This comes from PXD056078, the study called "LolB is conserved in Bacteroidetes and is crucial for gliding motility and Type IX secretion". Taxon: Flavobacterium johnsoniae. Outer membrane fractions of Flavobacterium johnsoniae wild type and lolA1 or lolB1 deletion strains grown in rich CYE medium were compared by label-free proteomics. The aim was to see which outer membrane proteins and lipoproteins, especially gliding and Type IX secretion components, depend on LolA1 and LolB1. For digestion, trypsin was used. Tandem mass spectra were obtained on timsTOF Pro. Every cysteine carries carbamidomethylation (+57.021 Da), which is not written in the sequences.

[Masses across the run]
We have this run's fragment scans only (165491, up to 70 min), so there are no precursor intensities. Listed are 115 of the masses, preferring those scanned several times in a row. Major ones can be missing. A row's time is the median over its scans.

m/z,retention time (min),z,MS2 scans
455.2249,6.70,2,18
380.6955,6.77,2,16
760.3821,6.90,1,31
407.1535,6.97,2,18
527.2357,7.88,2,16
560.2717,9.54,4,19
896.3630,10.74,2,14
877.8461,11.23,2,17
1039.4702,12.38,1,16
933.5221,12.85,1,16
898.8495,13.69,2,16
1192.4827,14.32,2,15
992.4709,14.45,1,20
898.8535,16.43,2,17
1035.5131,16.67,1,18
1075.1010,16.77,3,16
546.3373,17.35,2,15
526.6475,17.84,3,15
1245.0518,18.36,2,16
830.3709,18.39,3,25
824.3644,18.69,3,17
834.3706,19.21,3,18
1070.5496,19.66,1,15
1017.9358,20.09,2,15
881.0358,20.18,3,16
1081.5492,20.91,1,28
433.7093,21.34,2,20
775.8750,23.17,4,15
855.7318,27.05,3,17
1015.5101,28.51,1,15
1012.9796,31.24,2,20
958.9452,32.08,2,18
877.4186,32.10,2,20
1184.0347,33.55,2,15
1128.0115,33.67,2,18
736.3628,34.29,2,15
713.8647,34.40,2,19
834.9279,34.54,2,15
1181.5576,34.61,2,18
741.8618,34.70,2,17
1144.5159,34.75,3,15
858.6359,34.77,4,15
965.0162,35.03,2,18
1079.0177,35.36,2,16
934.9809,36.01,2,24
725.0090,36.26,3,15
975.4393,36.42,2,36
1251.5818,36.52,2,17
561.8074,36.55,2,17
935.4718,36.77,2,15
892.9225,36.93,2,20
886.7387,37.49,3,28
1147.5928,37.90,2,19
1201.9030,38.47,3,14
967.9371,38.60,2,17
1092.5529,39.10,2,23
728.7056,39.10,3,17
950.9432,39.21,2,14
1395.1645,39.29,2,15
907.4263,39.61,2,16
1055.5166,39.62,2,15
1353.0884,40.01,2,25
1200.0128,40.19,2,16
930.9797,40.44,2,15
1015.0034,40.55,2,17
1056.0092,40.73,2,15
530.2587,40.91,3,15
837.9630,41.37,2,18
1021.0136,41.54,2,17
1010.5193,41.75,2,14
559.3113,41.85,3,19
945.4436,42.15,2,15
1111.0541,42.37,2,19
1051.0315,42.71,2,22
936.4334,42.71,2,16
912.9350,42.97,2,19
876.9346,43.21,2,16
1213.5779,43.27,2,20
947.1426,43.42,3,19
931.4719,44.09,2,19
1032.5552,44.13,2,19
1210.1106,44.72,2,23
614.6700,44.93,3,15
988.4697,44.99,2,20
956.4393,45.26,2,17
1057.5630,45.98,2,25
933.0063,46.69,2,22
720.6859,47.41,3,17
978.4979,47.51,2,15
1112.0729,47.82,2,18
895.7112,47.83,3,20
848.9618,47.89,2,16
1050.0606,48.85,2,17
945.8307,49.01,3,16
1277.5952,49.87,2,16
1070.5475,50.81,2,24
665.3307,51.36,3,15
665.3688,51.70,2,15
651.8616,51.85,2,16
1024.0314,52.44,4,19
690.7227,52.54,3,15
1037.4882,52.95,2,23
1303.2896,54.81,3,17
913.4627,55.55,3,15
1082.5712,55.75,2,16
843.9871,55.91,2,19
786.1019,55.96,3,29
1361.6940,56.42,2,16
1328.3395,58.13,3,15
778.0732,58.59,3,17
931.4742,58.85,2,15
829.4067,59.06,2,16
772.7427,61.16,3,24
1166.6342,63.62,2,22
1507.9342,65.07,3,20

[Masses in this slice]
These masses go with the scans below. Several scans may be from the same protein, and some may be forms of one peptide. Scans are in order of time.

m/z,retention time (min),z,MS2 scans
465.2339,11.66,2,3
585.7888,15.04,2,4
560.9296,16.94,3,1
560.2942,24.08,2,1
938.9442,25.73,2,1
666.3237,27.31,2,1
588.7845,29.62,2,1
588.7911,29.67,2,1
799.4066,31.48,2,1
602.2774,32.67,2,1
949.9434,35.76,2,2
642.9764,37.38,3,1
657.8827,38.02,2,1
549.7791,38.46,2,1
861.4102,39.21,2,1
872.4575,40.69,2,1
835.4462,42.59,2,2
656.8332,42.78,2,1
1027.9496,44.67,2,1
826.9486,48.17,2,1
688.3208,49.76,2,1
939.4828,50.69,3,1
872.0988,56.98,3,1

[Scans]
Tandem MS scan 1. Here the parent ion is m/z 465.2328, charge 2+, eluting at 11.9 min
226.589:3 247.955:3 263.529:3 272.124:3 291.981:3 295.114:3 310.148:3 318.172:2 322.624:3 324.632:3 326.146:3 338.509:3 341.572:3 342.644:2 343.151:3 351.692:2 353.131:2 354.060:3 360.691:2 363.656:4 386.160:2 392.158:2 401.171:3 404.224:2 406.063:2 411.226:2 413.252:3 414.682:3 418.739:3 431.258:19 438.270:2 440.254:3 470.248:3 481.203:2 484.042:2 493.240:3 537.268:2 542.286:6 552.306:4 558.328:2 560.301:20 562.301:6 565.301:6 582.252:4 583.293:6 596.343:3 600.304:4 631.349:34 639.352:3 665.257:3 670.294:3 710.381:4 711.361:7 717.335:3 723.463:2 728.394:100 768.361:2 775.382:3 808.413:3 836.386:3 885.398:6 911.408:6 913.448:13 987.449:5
Likeliest peptide: SNPAELGNK [0.90]
Source protein: Arginine--tRNA ligase (argS, A5FND6)
Ions assigned:
y7: 728.39
y6: 631.35
y5: 560.30
y4: 431.26
y7-NH3: 711.36
y5-H2O: 542.29
y7-H2O: 710.38
y4-H2O: 413.25
b5-H2O: 481.20
y3: 318.17

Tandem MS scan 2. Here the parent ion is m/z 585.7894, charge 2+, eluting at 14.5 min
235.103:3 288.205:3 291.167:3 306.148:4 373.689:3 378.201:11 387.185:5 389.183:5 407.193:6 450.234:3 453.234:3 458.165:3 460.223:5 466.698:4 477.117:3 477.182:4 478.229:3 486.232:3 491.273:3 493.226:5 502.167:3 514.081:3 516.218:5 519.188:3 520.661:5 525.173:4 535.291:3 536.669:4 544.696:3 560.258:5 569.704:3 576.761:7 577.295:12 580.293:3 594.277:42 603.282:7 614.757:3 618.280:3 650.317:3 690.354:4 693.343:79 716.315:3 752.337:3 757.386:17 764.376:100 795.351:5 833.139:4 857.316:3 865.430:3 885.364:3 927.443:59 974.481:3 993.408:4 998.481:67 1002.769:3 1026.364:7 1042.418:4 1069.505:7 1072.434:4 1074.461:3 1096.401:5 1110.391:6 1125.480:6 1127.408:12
Likeliest peptide: TAAYAVTDSSGK [0.99]
Source protein: TonB-dependent receptor (Fjoh_4726, A5FAN6)
Ions assigned:
y8: 764.38
y7: 693.34
y10: 998.48
y9: 927.44
y6: 594.28
b6: 577.30
y4: 378.20
y11: 1069.51
b4: 407.19
b5-H2O: 460.22
b4-H2O: 389.18
int(AVTD): 387.19
y5: 493.23
int(AAY): 306.15
a5: 450.23
y8-H2O 2+: 373.69
y3: 291.17
b5: 478.23

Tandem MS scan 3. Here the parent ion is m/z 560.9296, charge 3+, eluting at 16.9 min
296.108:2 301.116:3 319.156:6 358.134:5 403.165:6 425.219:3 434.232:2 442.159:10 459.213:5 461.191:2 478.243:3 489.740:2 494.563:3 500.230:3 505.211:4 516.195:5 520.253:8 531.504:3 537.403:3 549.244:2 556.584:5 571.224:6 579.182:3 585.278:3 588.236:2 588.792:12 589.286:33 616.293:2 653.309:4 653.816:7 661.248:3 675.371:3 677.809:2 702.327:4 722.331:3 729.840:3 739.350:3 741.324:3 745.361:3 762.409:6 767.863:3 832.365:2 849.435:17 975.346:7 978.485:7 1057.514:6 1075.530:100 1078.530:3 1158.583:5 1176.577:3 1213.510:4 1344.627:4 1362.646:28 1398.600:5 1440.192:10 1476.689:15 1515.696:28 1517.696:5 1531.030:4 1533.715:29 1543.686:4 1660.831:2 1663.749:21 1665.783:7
Likeliest peptide: FGNGETPESSDLKGDK [0.99]
Source protein: Arginine--tRNA ligase (argS, A5FND6)
Ions assigned:
y10: 1075.53
y15: 1533.72
y15-H2O: 1515.70
y13: 1362.65
y8: 849.44
y14: 1476.69
y11 2+: 588.79
y9: 978.49
y10-H2O: 1057.51
y7: 762.41
y3: 319.16
y11-H2O: 1158.58
int(PESSD): 516.20
b13-H2O: 1344.63
b5: 505.21
y12 2+: 653.31
y11: 1176.58
int(NGE): 301.12
y14-H2O 2+: 729.84
y6: 675.37
y8 2+: 425.22
y7-NH3: 745.36
y9 2+: 489.74
b6-H2O: 588.24

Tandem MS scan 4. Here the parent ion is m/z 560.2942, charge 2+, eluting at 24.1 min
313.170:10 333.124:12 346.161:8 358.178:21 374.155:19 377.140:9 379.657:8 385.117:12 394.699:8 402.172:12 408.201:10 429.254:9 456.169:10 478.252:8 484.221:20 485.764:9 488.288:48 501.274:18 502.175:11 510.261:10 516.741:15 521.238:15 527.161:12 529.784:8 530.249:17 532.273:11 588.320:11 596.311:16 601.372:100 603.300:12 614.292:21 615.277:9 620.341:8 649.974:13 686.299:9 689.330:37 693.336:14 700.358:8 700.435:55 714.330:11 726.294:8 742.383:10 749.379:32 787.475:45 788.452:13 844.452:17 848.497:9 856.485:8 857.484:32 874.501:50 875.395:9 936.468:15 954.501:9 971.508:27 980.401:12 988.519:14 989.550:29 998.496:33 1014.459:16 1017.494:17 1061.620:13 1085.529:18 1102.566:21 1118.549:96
Likeliest peptide: MNSSVLLNNK [0.99]
Source protein: TonB-dependent receptor (Fjoh_4726, A5FAN6)
Ions assigned:
y5: 601.37
y6: 700.44
y8: 874.50
y4: 488.29
y7: 787.48
y8-NH3: 857.48
y9-NH3: 971.51
y3-NH3: 358.18
b6-H2O: 614.29
b3: 333.12
y9-H2O 2+: 485.76
b6-NH3: 615.28
y8-H2O: 856.49

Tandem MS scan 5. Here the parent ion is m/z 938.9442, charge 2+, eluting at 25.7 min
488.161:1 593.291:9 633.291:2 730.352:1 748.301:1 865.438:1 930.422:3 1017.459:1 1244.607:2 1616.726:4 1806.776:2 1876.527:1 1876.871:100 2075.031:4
Likeliest peptide: FIEENDLNTAHPEYGK [0.90]
Source protein: Alpha/beta hydrolase (SAMN05444388_10474, A0A1M5M7I6)
Ions assigned:
p: 1876.87
y5: 593.29
y14: 1616.73
p-NH3 2+: 930.42
b5: 633.29
y11: 1244.61
y6: 730.35
b6: 748.30

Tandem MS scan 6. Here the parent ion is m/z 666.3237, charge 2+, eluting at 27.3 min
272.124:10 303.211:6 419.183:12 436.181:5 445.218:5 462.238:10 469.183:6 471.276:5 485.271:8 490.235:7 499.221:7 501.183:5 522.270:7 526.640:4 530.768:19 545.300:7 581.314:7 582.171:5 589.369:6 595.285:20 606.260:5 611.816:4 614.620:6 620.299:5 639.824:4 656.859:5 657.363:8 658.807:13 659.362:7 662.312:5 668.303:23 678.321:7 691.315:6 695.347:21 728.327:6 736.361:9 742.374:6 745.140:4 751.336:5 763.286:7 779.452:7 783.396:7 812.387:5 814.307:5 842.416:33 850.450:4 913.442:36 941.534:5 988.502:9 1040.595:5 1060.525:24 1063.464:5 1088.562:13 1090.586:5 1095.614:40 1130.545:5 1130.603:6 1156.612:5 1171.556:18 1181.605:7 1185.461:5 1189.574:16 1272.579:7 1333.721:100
Likeliest peptide: AAEFAFNYDRK [0.99]
Source protein: TonB-dependent receptor (Fjoh_4726, A5FAN6)
Ions assigned:
y7: 913.44
y6: 842.42
y8: 1060.53
y5: 695.35
y9 2+: 595.29
y8 2+: 530.77
y9-H2O: 1171.56
y9: 1189.57
b3: 272.12
a5: 462.24
y4: 581.31
y5-NH3: 678.32
b5: 490.24
y2: 303.21
b7: 751.34

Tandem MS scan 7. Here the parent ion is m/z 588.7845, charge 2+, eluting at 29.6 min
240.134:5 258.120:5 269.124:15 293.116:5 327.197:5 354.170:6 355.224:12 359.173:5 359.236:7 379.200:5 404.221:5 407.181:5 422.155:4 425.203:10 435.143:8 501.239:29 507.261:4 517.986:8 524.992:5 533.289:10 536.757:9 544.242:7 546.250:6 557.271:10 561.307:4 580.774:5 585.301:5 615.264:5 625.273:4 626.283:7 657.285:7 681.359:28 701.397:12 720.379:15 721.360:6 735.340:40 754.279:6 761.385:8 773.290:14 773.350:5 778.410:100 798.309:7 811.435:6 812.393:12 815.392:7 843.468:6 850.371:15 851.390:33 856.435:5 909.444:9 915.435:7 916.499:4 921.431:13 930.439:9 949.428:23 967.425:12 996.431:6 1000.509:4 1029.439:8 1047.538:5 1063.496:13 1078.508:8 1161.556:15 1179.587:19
Likeliest peptide: LNVDFSPNDR [0.99]
Source protein: TonB-dependent receptor (Fjoh_4726, A5FAN6)
Ions assigned:
y6: 735.34
y4: 501.24
y8: 949.43
y7: 850.37
y9: 1063.50
b4-NH3: 425.20
y6-H2O 2+: 359.17
b3: 327.20

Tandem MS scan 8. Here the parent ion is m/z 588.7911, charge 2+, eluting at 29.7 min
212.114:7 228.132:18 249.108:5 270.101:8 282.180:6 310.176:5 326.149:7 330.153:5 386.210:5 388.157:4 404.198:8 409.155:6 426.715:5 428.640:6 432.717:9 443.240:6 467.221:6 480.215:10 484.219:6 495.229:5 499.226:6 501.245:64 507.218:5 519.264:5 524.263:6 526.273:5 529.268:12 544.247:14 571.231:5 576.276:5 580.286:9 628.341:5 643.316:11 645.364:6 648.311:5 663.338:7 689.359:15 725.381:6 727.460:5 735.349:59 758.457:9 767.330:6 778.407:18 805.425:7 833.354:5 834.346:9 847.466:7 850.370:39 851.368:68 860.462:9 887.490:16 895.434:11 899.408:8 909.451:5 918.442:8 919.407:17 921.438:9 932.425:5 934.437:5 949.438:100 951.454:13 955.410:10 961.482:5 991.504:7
The same precursor as scan 7 and at about the same time. Shared peaks include scan 7's y4, y6, y7 and y8.
Likeliest peptide: LNVDFSPNDR [0.90]
Source protein: TonB-dependent receptor (Fjoh_4726, A5FAN6)
Ions assigned:
y8: 949.44
y4: 501.25
y6: 735.35
y7: 850.37
b2: 228.13
y4-NH3: 484.22
y8-NH3: 932.43
y7-NH3: 833.35
b3-NH3: 310.18

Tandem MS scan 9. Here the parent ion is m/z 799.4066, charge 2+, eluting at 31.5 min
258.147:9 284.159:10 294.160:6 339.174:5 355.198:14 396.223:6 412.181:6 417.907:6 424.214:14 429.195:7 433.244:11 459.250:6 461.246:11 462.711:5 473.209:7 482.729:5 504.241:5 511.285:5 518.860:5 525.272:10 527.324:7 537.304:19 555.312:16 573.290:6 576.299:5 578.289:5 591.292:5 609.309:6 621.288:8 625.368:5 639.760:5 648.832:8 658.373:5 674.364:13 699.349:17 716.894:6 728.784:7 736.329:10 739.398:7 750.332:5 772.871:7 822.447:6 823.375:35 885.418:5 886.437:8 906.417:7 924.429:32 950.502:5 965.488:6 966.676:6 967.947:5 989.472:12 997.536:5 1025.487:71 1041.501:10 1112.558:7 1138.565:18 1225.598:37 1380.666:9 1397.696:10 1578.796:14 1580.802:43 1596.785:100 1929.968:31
Likeliest peptide: SLTASITTSYNFHR [0.99]
Source protein: TonB-dependent receptor (Fjoh_4726, A5FAN6)
Ions assigned:
y8: 1025.49
y10: 1225.60
y6: 823.38
y7: 924.43
y9: 1138.57
y12 2+: 699.35
b6-H2O: 555.31
b4-H2O: 355.20
b7: 674.36
b3-H2O: 284.16
y12: 1397.70
y12-NH3: 1380.67
y11 2+: 648.83
y7-H2O: 906.42
y4: 573.29
y3: 459.25
y7 2+: 462.71
y8-H2O 2+: 504.24

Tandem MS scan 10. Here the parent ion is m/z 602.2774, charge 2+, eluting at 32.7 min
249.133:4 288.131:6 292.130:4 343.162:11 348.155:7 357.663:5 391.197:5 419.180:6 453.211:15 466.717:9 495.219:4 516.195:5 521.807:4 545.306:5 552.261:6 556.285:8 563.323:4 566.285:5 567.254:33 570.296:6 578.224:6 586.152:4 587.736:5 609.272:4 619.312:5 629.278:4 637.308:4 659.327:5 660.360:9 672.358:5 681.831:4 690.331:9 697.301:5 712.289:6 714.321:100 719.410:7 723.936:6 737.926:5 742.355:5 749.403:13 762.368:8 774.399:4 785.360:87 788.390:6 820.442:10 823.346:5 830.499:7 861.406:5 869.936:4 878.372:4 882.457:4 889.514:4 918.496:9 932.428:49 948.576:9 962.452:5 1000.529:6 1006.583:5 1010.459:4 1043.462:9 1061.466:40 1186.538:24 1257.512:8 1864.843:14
Against scan 6, the neutral mass is about 128.09 Da lighter. Shifted by that mass: scan 6's y4 to 453.21 (y3 here), y5 to 567.25 (y4 here), y6 to 714.32 (y5 here), y7 to 785.36 (y6 here), y8 to 932.43 (y7 here).
Likeliest peptide: AAEFAFNYDR [0.99]
Source protein: TonB-dependent receptor (Fjoh_4726, A5FAN6)
Ions assigned:
y5: 714.32
y6: 785.36
y7: 932.43
y8: 1061.47
y4: 567.25
y3: 453.21
y8-H2O: 1043.46
y7 2+: 466.72
int(AEF): 348.16
y5-NH3: 697.30
y5 2+: 357.66

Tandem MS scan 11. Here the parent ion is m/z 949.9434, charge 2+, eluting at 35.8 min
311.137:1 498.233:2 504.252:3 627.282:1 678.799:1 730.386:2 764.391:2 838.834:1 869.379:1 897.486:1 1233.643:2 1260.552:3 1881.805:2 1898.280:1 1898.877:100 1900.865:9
Likeliest peptide: TNYFIDDEHFINQSR [0.90]
Source protein: TonB-dependent receptor (Fjoh_4726, A5FAN6)
Ions assigned:
p: 1898.88
y10: 1260.55
y4: 504.25
y6: 764.39
b7: 869.38
y11-NH3 2+: 678.80

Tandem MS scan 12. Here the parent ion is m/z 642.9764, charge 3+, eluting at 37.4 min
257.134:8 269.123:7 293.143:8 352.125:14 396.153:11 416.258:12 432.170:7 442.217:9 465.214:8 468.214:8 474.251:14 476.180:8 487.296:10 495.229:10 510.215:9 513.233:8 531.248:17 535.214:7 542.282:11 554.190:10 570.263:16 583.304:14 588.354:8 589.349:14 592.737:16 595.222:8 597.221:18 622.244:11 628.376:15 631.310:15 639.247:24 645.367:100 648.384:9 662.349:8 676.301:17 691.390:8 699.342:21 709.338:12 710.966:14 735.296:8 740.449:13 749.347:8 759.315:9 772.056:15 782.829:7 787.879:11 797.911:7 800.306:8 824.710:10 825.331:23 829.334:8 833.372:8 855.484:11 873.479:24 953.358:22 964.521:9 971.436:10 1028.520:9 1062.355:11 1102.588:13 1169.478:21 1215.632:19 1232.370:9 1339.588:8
Likeliest peptide: SDGTAVYMTQDIGTAIQR [0.99]
Source protein: Arginine--tRNA ligase (argS, A5FND6)
Ions assigned:
y6: 645.37
y8: 873.48
b8: 825.33
b11: 1169.48
y11-H2O: 1215.63
b6: 531.25
b7-H2O: 676.30
y7-H2O: 740.45
y10: 1102.59
y3: 416.26
y8-H2O: 855.48
y4: 487.30
int(VYMT): 495.23
int(AVYM): 465.21
y5: 588.35
int(MTQD): 476.18
b13: 1339.59
b6-H2O: 513.23
b5: 432.17

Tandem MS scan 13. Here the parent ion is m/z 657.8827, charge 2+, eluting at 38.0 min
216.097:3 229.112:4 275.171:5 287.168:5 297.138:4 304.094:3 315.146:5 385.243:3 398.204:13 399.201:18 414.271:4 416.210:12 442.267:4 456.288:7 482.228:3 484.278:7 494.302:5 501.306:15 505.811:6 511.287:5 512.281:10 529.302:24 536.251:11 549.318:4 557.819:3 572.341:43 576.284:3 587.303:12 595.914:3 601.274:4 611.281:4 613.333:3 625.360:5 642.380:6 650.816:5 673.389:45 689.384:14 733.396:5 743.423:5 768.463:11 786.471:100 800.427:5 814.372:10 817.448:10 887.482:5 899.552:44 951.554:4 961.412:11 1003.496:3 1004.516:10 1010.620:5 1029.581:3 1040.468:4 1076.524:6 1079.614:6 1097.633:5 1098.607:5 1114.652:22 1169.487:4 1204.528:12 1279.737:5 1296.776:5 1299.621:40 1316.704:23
Likeliest peptide: SLSQILTPSIQK [0.99]
Source protein: Arginine--tRNA ligase (argS, A5FND6)
Ions assigned:
y7: 786.47
y6: 673.39
y8: 899.55
y5: 572.34
b5: 529.30
y10: 1114.65
a5: 501.31
b4-H2O: 398.20
b4: 416.21
y7-H2O: 768.46
b5-NH3: 512.28
b6: 642.38
y10-NH3: 1097.63
b6-NH3: 625.36
b5-H2O: 511.29
y2: 275.17
b7: 743.42
int(LSQI): 442.27
y10-NH3 2+: 549.32
int(SQ): 216.10
y10 2+: 557.82

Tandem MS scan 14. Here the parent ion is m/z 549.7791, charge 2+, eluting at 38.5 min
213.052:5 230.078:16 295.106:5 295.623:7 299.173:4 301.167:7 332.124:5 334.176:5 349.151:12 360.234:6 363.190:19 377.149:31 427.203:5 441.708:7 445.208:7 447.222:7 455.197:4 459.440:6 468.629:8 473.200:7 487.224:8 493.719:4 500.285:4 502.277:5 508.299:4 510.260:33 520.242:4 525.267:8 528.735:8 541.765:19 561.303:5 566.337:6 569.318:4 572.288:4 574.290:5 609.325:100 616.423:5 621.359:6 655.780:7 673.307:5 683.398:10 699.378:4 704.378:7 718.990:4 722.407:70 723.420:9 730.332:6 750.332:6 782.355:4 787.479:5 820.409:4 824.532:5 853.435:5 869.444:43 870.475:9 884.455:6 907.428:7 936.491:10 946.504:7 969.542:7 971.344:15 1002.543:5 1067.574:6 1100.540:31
Likeliest peptide: DNFIVFSEK [0.99]
Source protein: Alpha/beta hydrolase (SAMN05444388_10474, A0A1M5M7I6)
Ions assigned:
y5: 609.33
y6: 722.41
y4: 510.26
b3: 377.15
y3: 363.19
b2: 230.08
a3: 349.15
b4-NH3: 473.20
b2-NH3: 213.05
int(VFS): 334.18

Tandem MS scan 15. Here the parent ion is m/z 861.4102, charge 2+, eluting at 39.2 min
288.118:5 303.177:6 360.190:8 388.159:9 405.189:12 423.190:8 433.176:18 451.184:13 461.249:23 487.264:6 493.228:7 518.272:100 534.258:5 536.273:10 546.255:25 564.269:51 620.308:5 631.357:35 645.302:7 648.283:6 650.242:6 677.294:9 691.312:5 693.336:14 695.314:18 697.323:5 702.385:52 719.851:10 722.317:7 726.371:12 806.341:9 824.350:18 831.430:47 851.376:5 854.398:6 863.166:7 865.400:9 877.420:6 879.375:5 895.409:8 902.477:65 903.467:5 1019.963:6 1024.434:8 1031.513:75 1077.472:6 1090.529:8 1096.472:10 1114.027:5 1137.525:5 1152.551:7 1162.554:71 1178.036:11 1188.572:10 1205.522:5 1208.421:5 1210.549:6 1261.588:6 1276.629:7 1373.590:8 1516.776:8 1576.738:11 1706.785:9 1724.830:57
Likeliest peptide: DATNDFLNEAISQQR [0.45]; alternatively DATNDFLNEALSQQR [0.45]
Leucine and isoleucine cannot be told apart here.
Source protein: Bacteroides conjugation system ATPase, TraG family (SAMN05444388_12312, A0A1M5W3Y1)
Ions assigned for the first candidate:
y4: 518.27
y6: 702.39
y7: 831.43
y5: 631.36
y2: 303.18
b3: 288.12

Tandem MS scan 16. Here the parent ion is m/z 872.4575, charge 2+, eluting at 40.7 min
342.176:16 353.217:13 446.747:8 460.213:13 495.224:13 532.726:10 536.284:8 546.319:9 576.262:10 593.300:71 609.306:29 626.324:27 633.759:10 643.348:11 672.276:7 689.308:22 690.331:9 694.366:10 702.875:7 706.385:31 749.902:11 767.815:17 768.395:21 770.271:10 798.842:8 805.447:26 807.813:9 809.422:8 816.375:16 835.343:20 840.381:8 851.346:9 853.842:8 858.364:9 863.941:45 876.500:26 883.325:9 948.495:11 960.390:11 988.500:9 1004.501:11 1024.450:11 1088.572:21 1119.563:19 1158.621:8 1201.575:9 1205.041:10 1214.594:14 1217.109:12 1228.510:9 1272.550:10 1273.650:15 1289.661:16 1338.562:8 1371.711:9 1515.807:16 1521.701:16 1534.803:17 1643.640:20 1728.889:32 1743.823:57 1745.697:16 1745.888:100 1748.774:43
Likeliest peptide: NNLNGLNGAAVLGGGFGAK [0.90]
Source protein: TonB-dependent receptor (Fjoh_4726, A5FAN6)
Ions assigned:
y7: 593.30
p-NH3 2+: 863.94
y8: 706.39
b6-NH3: 609.31
b6: 626.32
y10: 876.50
y9: 805.45
y17: 1515.81
b3: 342.18
b5-H2O: 495.22
y17-NH3 2+: 749.90
y6: 536.28

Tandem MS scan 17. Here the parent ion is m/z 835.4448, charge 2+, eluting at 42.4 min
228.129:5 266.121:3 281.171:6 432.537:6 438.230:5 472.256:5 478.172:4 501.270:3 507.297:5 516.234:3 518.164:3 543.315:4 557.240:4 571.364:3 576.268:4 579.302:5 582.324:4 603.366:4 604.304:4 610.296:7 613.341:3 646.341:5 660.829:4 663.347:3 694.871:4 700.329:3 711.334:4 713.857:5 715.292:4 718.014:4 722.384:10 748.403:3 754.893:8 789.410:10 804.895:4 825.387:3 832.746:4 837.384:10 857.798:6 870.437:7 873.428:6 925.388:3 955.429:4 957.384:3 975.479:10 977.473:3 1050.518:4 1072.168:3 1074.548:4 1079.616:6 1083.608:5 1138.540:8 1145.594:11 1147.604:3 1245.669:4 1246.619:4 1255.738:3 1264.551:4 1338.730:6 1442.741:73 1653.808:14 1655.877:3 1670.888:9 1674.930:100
Likeliest peptide: NIPTVAVDADDAISLR [0.90]
Source protein: TonB-dependent receptor (Fjoh_4726, A5FAN6)
Ions assigned:
y14: 1442.74
y11: 1145.59
y7: 789.41
y9: 975.48
b5-H2O: 507.30
y10: 1074.55

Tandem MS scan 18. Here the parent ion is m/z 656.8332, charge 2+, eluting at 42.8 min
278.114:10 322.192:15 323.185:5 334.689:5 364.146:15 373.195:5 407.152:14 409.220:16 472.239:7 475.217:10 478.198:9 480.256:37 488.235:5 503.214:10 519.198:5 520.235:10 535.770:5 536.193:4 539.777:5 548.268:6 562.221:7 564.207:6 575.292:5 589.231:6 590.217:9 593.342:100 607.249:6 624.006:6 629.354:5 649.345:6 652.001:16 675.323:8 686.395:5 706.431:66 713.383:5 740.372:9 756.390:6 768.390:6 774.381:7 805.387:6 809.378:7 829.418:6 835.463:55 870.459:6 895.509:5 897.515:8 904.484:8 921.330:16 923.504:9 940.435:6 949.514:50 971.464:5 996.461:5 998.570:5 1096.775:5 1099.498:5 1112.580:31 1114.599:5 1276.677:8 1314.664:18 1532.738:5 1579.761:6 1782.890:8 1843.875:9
Likeliest peptide: AEYNEILASFR [0.99]
Source protein: Alpha/beta hydrolase (SAMN05444388_10474, A0A1M5M7I6)
Ions assigned:
y5: 593.34
y6: 706.43
y7: 835.46
y8: 949.51
y4: 480.26
y9: 1112.58
y3: 409.22
b3: 364.15
y2: 322.19
int(YN): 278.11
b4: 478.20
b5-NH3: 590.22
b5-H2O: 589.23
y9-NH3 2+: 548.27

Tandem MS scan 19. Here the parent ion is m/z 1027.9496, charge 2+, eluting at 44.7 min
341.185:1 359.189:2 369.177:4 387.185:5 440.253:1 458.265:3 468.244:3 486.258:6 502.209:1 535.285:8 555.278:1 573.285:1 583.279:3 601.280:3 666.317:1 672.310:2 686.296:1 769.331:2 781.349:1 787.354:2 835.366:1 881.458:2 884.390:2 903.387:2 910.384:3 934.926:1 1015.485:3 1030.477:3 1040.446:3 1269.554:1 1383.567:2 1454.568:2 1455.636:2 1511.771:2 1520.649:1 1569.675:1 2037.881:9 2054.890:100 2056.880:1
Likeliest peptide: EGTVVDADDLMQDMTDTAK [0.99]
Source protein: Arginine--tRNA ligase (argS, A5FND6)
Ions assigned:
p: 2054.89
y5: 535.29
b5: 486.26
b4: 387.19
b4-H2O: 369.18
y9: 1040.45
b6-H2O: 583.28
b6: 601.28
a5: 458.27
b5-H2O: 468.24
b8: 787.35
y12: 1383.57
b8-H2O: 769.33
y16 2+: 884.39
b7: 672.31
y7: 781.35
y17 2+: 934.93
y6: 666.32
y14: 1569.68
b14: 1520.65

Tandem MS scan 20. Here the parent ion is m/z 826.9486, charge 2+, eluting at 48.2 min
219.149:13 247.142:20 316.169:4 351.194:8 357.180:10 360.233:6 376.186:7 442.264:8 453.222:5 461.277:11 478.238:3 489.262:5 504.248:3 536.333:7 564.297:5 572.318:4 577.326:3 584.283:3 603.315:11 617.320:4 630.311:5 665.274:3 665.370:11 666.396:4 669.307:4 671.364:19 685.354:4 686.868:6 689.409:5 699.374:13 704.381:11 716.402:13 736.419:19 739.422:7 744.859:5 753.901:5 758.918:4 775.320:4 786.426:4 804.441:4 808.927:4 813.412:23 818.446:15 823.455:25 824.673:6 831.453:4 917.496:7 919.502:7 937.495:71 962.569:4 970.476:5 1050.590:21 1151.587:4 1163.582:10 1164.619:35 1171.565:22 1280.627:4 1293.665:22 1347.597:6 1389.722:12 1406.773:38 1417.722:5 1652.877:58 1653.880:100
Likeliest peptide: FVLENINSAEYILK [0.99]
Source protein: TonB-dependent receptor (Fjoh_4726, A5FAN6)
Ions assigned:
p 13C: 1653.88
y8: 937.50
p: 1652.88
y12: 1406.77
y10: 1164.62
y7: 823.46
b7-NH3: 813.41
y11: 1293.67
y9: 1050.59
b2: 247.14
y6: 736.42
p-NH3 2+: 818.45
b6: 716.40
a2: 219.15
b6-NH3: 699.37
y12-NH3: 1389.72
a4: 461.28
b5: 603.32
y8-H2O: 919.50
b3: 360.23
b4: 489.26
b11: 1280.63

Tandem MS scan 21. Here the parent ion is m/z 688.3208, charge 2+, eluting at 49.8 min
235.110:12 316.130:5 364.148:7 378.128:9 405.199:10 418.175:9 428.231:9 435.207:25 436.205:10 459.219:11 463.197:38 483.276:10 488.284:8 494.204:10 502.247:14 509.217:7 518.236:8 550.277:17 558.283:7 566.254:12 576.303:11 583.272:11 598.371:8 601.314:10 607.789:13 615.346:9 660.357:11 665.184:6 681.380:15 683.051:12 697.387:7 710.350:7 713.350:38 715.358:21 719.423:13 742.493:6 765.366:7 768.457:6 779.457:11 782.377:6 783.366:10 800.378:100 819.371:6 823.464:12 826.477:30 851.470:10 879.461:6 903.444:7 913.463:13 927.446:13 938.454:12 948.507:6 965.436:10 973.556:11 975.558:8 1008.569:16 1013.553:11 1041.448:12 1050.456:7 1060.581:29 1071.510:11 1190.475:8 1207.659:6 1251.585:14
Likeliest peptide: (-17.03)-QFGFLSPNPEEK [0.90]
Source protein: Arginine--tRNA ligase (argS, A5FND6)
Ions assigned:
y7: 800.38
b4: 463.20
y6: 713.35
y10-H2O 2+: 550.28
y4: 502.25
y8: 913.46
y3: 405.20
y7-H2O: 782.38
b3: 316.13

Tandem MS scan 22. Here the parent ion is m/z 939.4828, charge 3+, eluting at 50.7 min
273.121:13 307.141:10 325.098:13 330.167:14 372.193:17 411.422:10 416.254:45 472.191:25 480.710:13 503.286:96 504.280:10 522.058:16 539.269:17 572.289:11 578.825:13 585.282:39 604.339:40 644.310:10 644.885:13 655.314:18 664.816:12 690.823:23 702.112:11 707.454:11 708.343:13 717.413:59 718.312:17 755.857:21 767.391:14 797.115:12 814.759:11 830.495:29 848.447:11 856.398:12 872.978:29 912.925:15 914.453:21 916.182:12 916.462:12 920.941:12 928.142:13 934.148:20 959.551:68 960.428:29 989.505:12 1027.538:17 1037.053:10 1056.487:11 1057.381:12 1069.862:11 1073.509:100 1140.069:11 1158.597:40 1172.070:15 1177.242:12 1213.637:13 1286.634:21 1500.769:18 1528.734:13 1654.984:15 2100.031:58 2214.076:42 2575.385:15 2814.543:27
Likeliest peptide: NSAVTNMNQIPASSIESIEIITSPTAK [0.90]
Source protein: TonB-dependent receptor (Fjoh_4726, A5FAN6)
Ions assigned:
b10: 1073.51
y5: 503.29
y9: 959.55
y7: 717.41
b20: 2100.03
y4: 416.25
y6: 604.34
b9: 960.43
y8: 830.50
b4: 372.19
b7: 718.31
int(SIE): 330.17
b3: 273.12
b15: 1528.73
b10-NH3: 1056.49

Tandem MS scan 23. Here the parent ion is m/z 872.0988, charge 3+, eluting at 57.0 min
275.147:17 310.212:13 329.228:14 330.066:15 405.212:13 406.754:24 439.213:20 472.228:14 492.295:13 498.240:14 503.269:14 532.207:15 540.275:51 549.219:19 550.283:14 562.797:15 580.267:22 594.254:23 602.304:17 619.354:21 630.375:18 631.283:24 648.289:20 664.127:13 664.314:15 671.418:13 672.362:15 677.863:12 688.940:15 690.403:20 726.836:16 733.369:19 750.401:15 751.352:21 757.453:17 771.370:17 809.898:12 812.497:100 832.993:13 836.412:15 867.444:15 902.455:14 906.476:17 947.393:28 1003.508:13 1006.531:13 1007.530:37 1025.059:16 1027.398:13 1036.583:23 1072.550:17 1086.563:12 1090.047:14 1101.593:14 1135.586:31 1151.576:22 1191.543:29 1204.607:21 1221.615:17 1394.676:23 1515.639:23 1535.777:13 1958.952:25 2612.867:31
Likeliest peptide: TNEGFVFNAVSNISQTGGTAIDMLK [0.90]
Source protein: TonB-dependent receptor (Fjoh_4726, A5FAN6)
Ions assigned:
y22 2+: 1135.59
b6-NH3: 631.28
y5: 619.35
y12-NH3: 1204.61
b6: 648.29
y12: 1221.62
y12-H2O 2+: 602.30
b5-NH3: 532.21
y15: 1535.78
y10: 1006.53

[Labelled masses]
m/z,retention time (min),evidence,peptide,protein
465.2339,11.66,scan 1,SNPAELGNK,argS
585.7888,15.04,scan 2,TAAYAVTDSSGK,TonB-dependent receptor (A5FAN6)
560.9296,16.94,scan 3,FGNGETPESSDLKGDK,argS
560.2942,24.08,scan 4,MNSSVLLNNK,TonB-dependent receptor (A5FAN6)
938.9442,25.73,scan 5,FIEENDLNTAHPEYGK,Alpha/beta hydrolase (A0A1M5M7I6)
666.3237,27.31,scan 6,AAEFAFNYDRK,TonB-dependent receptor (A5FAN6)
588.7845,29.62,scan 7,LNVDFSPNDR,TonB-dependent receptor (A5FAN6)
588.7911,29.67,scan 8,LNVDFSPNDR,TonB-dependent receptor (A5FAN6)
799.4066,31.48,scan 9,SLTASITTSYNFHR,TonB-dependent receptor (A5FAN6)
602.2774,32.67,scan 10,AAEFAFNYDR,TonB-dependent receptor (A5FAN6)
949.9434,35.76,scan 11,TNYFIDDEHFINQSR,TonB-dependent receptor (A5FAN6)
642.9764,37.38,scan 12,SDGTAVYMTQDIGTAIQR,argS
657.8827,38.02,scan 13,SLSQILTPSIQK,argS
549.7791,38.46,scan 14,DNFIVFSEK,Alpha/beta hydrolase (A0A1M5M7I6)
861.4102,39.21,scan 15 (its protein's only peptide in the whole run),DATNDFLNEAISQQR (I or L uncertain),"Bacteroides conjugation system ATPase, TraG family (A0A1M5W3Y1) (rests on one peptide)"
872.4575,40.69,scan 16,NNLNGLNGAAVLGGGFGAK,TonB-dependent receptor (A5FAN6)
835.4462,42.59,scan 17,NIPTVAVDADDAISLR,TonB-dependent receptor (A5FAN6)
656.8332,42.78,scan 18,AEYNEILASFR,Alpha/beta hydrolase (A0A1M5M7I6)
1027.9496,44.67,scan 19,EGTVVDADDLMQDMTDTAK,argS
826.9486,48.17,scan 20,FVLENINSAEYILK,TonB-dependent receptor (A5FAN6)
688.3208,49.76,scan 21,(-17.03)-QFGFLSPNPEEK,argS
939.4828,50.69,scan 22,NSAVTNMNQIPASSIESIEIITSPTAK,TonB-dependent receptor (A5FAN6)
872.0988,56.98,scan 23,TNEGFVFNAVSNISQTGGTAIDMLK,TonB-dependent receptor (A5FAN6)

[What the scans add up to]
- Scans 1, 3, 12, 13, 19 and 21: 6 peptides of Arginine--tRNA ligase (argS, A5FND6). These scans cover residues 2-13, 52-60, 103-114, 177-192, 323-340 and 399-417 of its 592 residues.
- Scans 2, 4, 6, 7, 8, 9, 10, 11, 16, 17, 20, 22 and 23: 12 peptides of TonB-dependent receptor (Fjoh_4726, A5FAN6). These scans cover residues 56-81, 130-170, 182-208, 225-243, 246-255, 281-295, 308-317, 364-374 and 381-394 of its 803 residues.
- Scans 5, 14 and 18: 3 peptides of Alpha/beta hydrolase (SAMN05444388_10474, A0A1M5M7I6). These scans cover residues 42-68 and 70-78 of its 222 residues.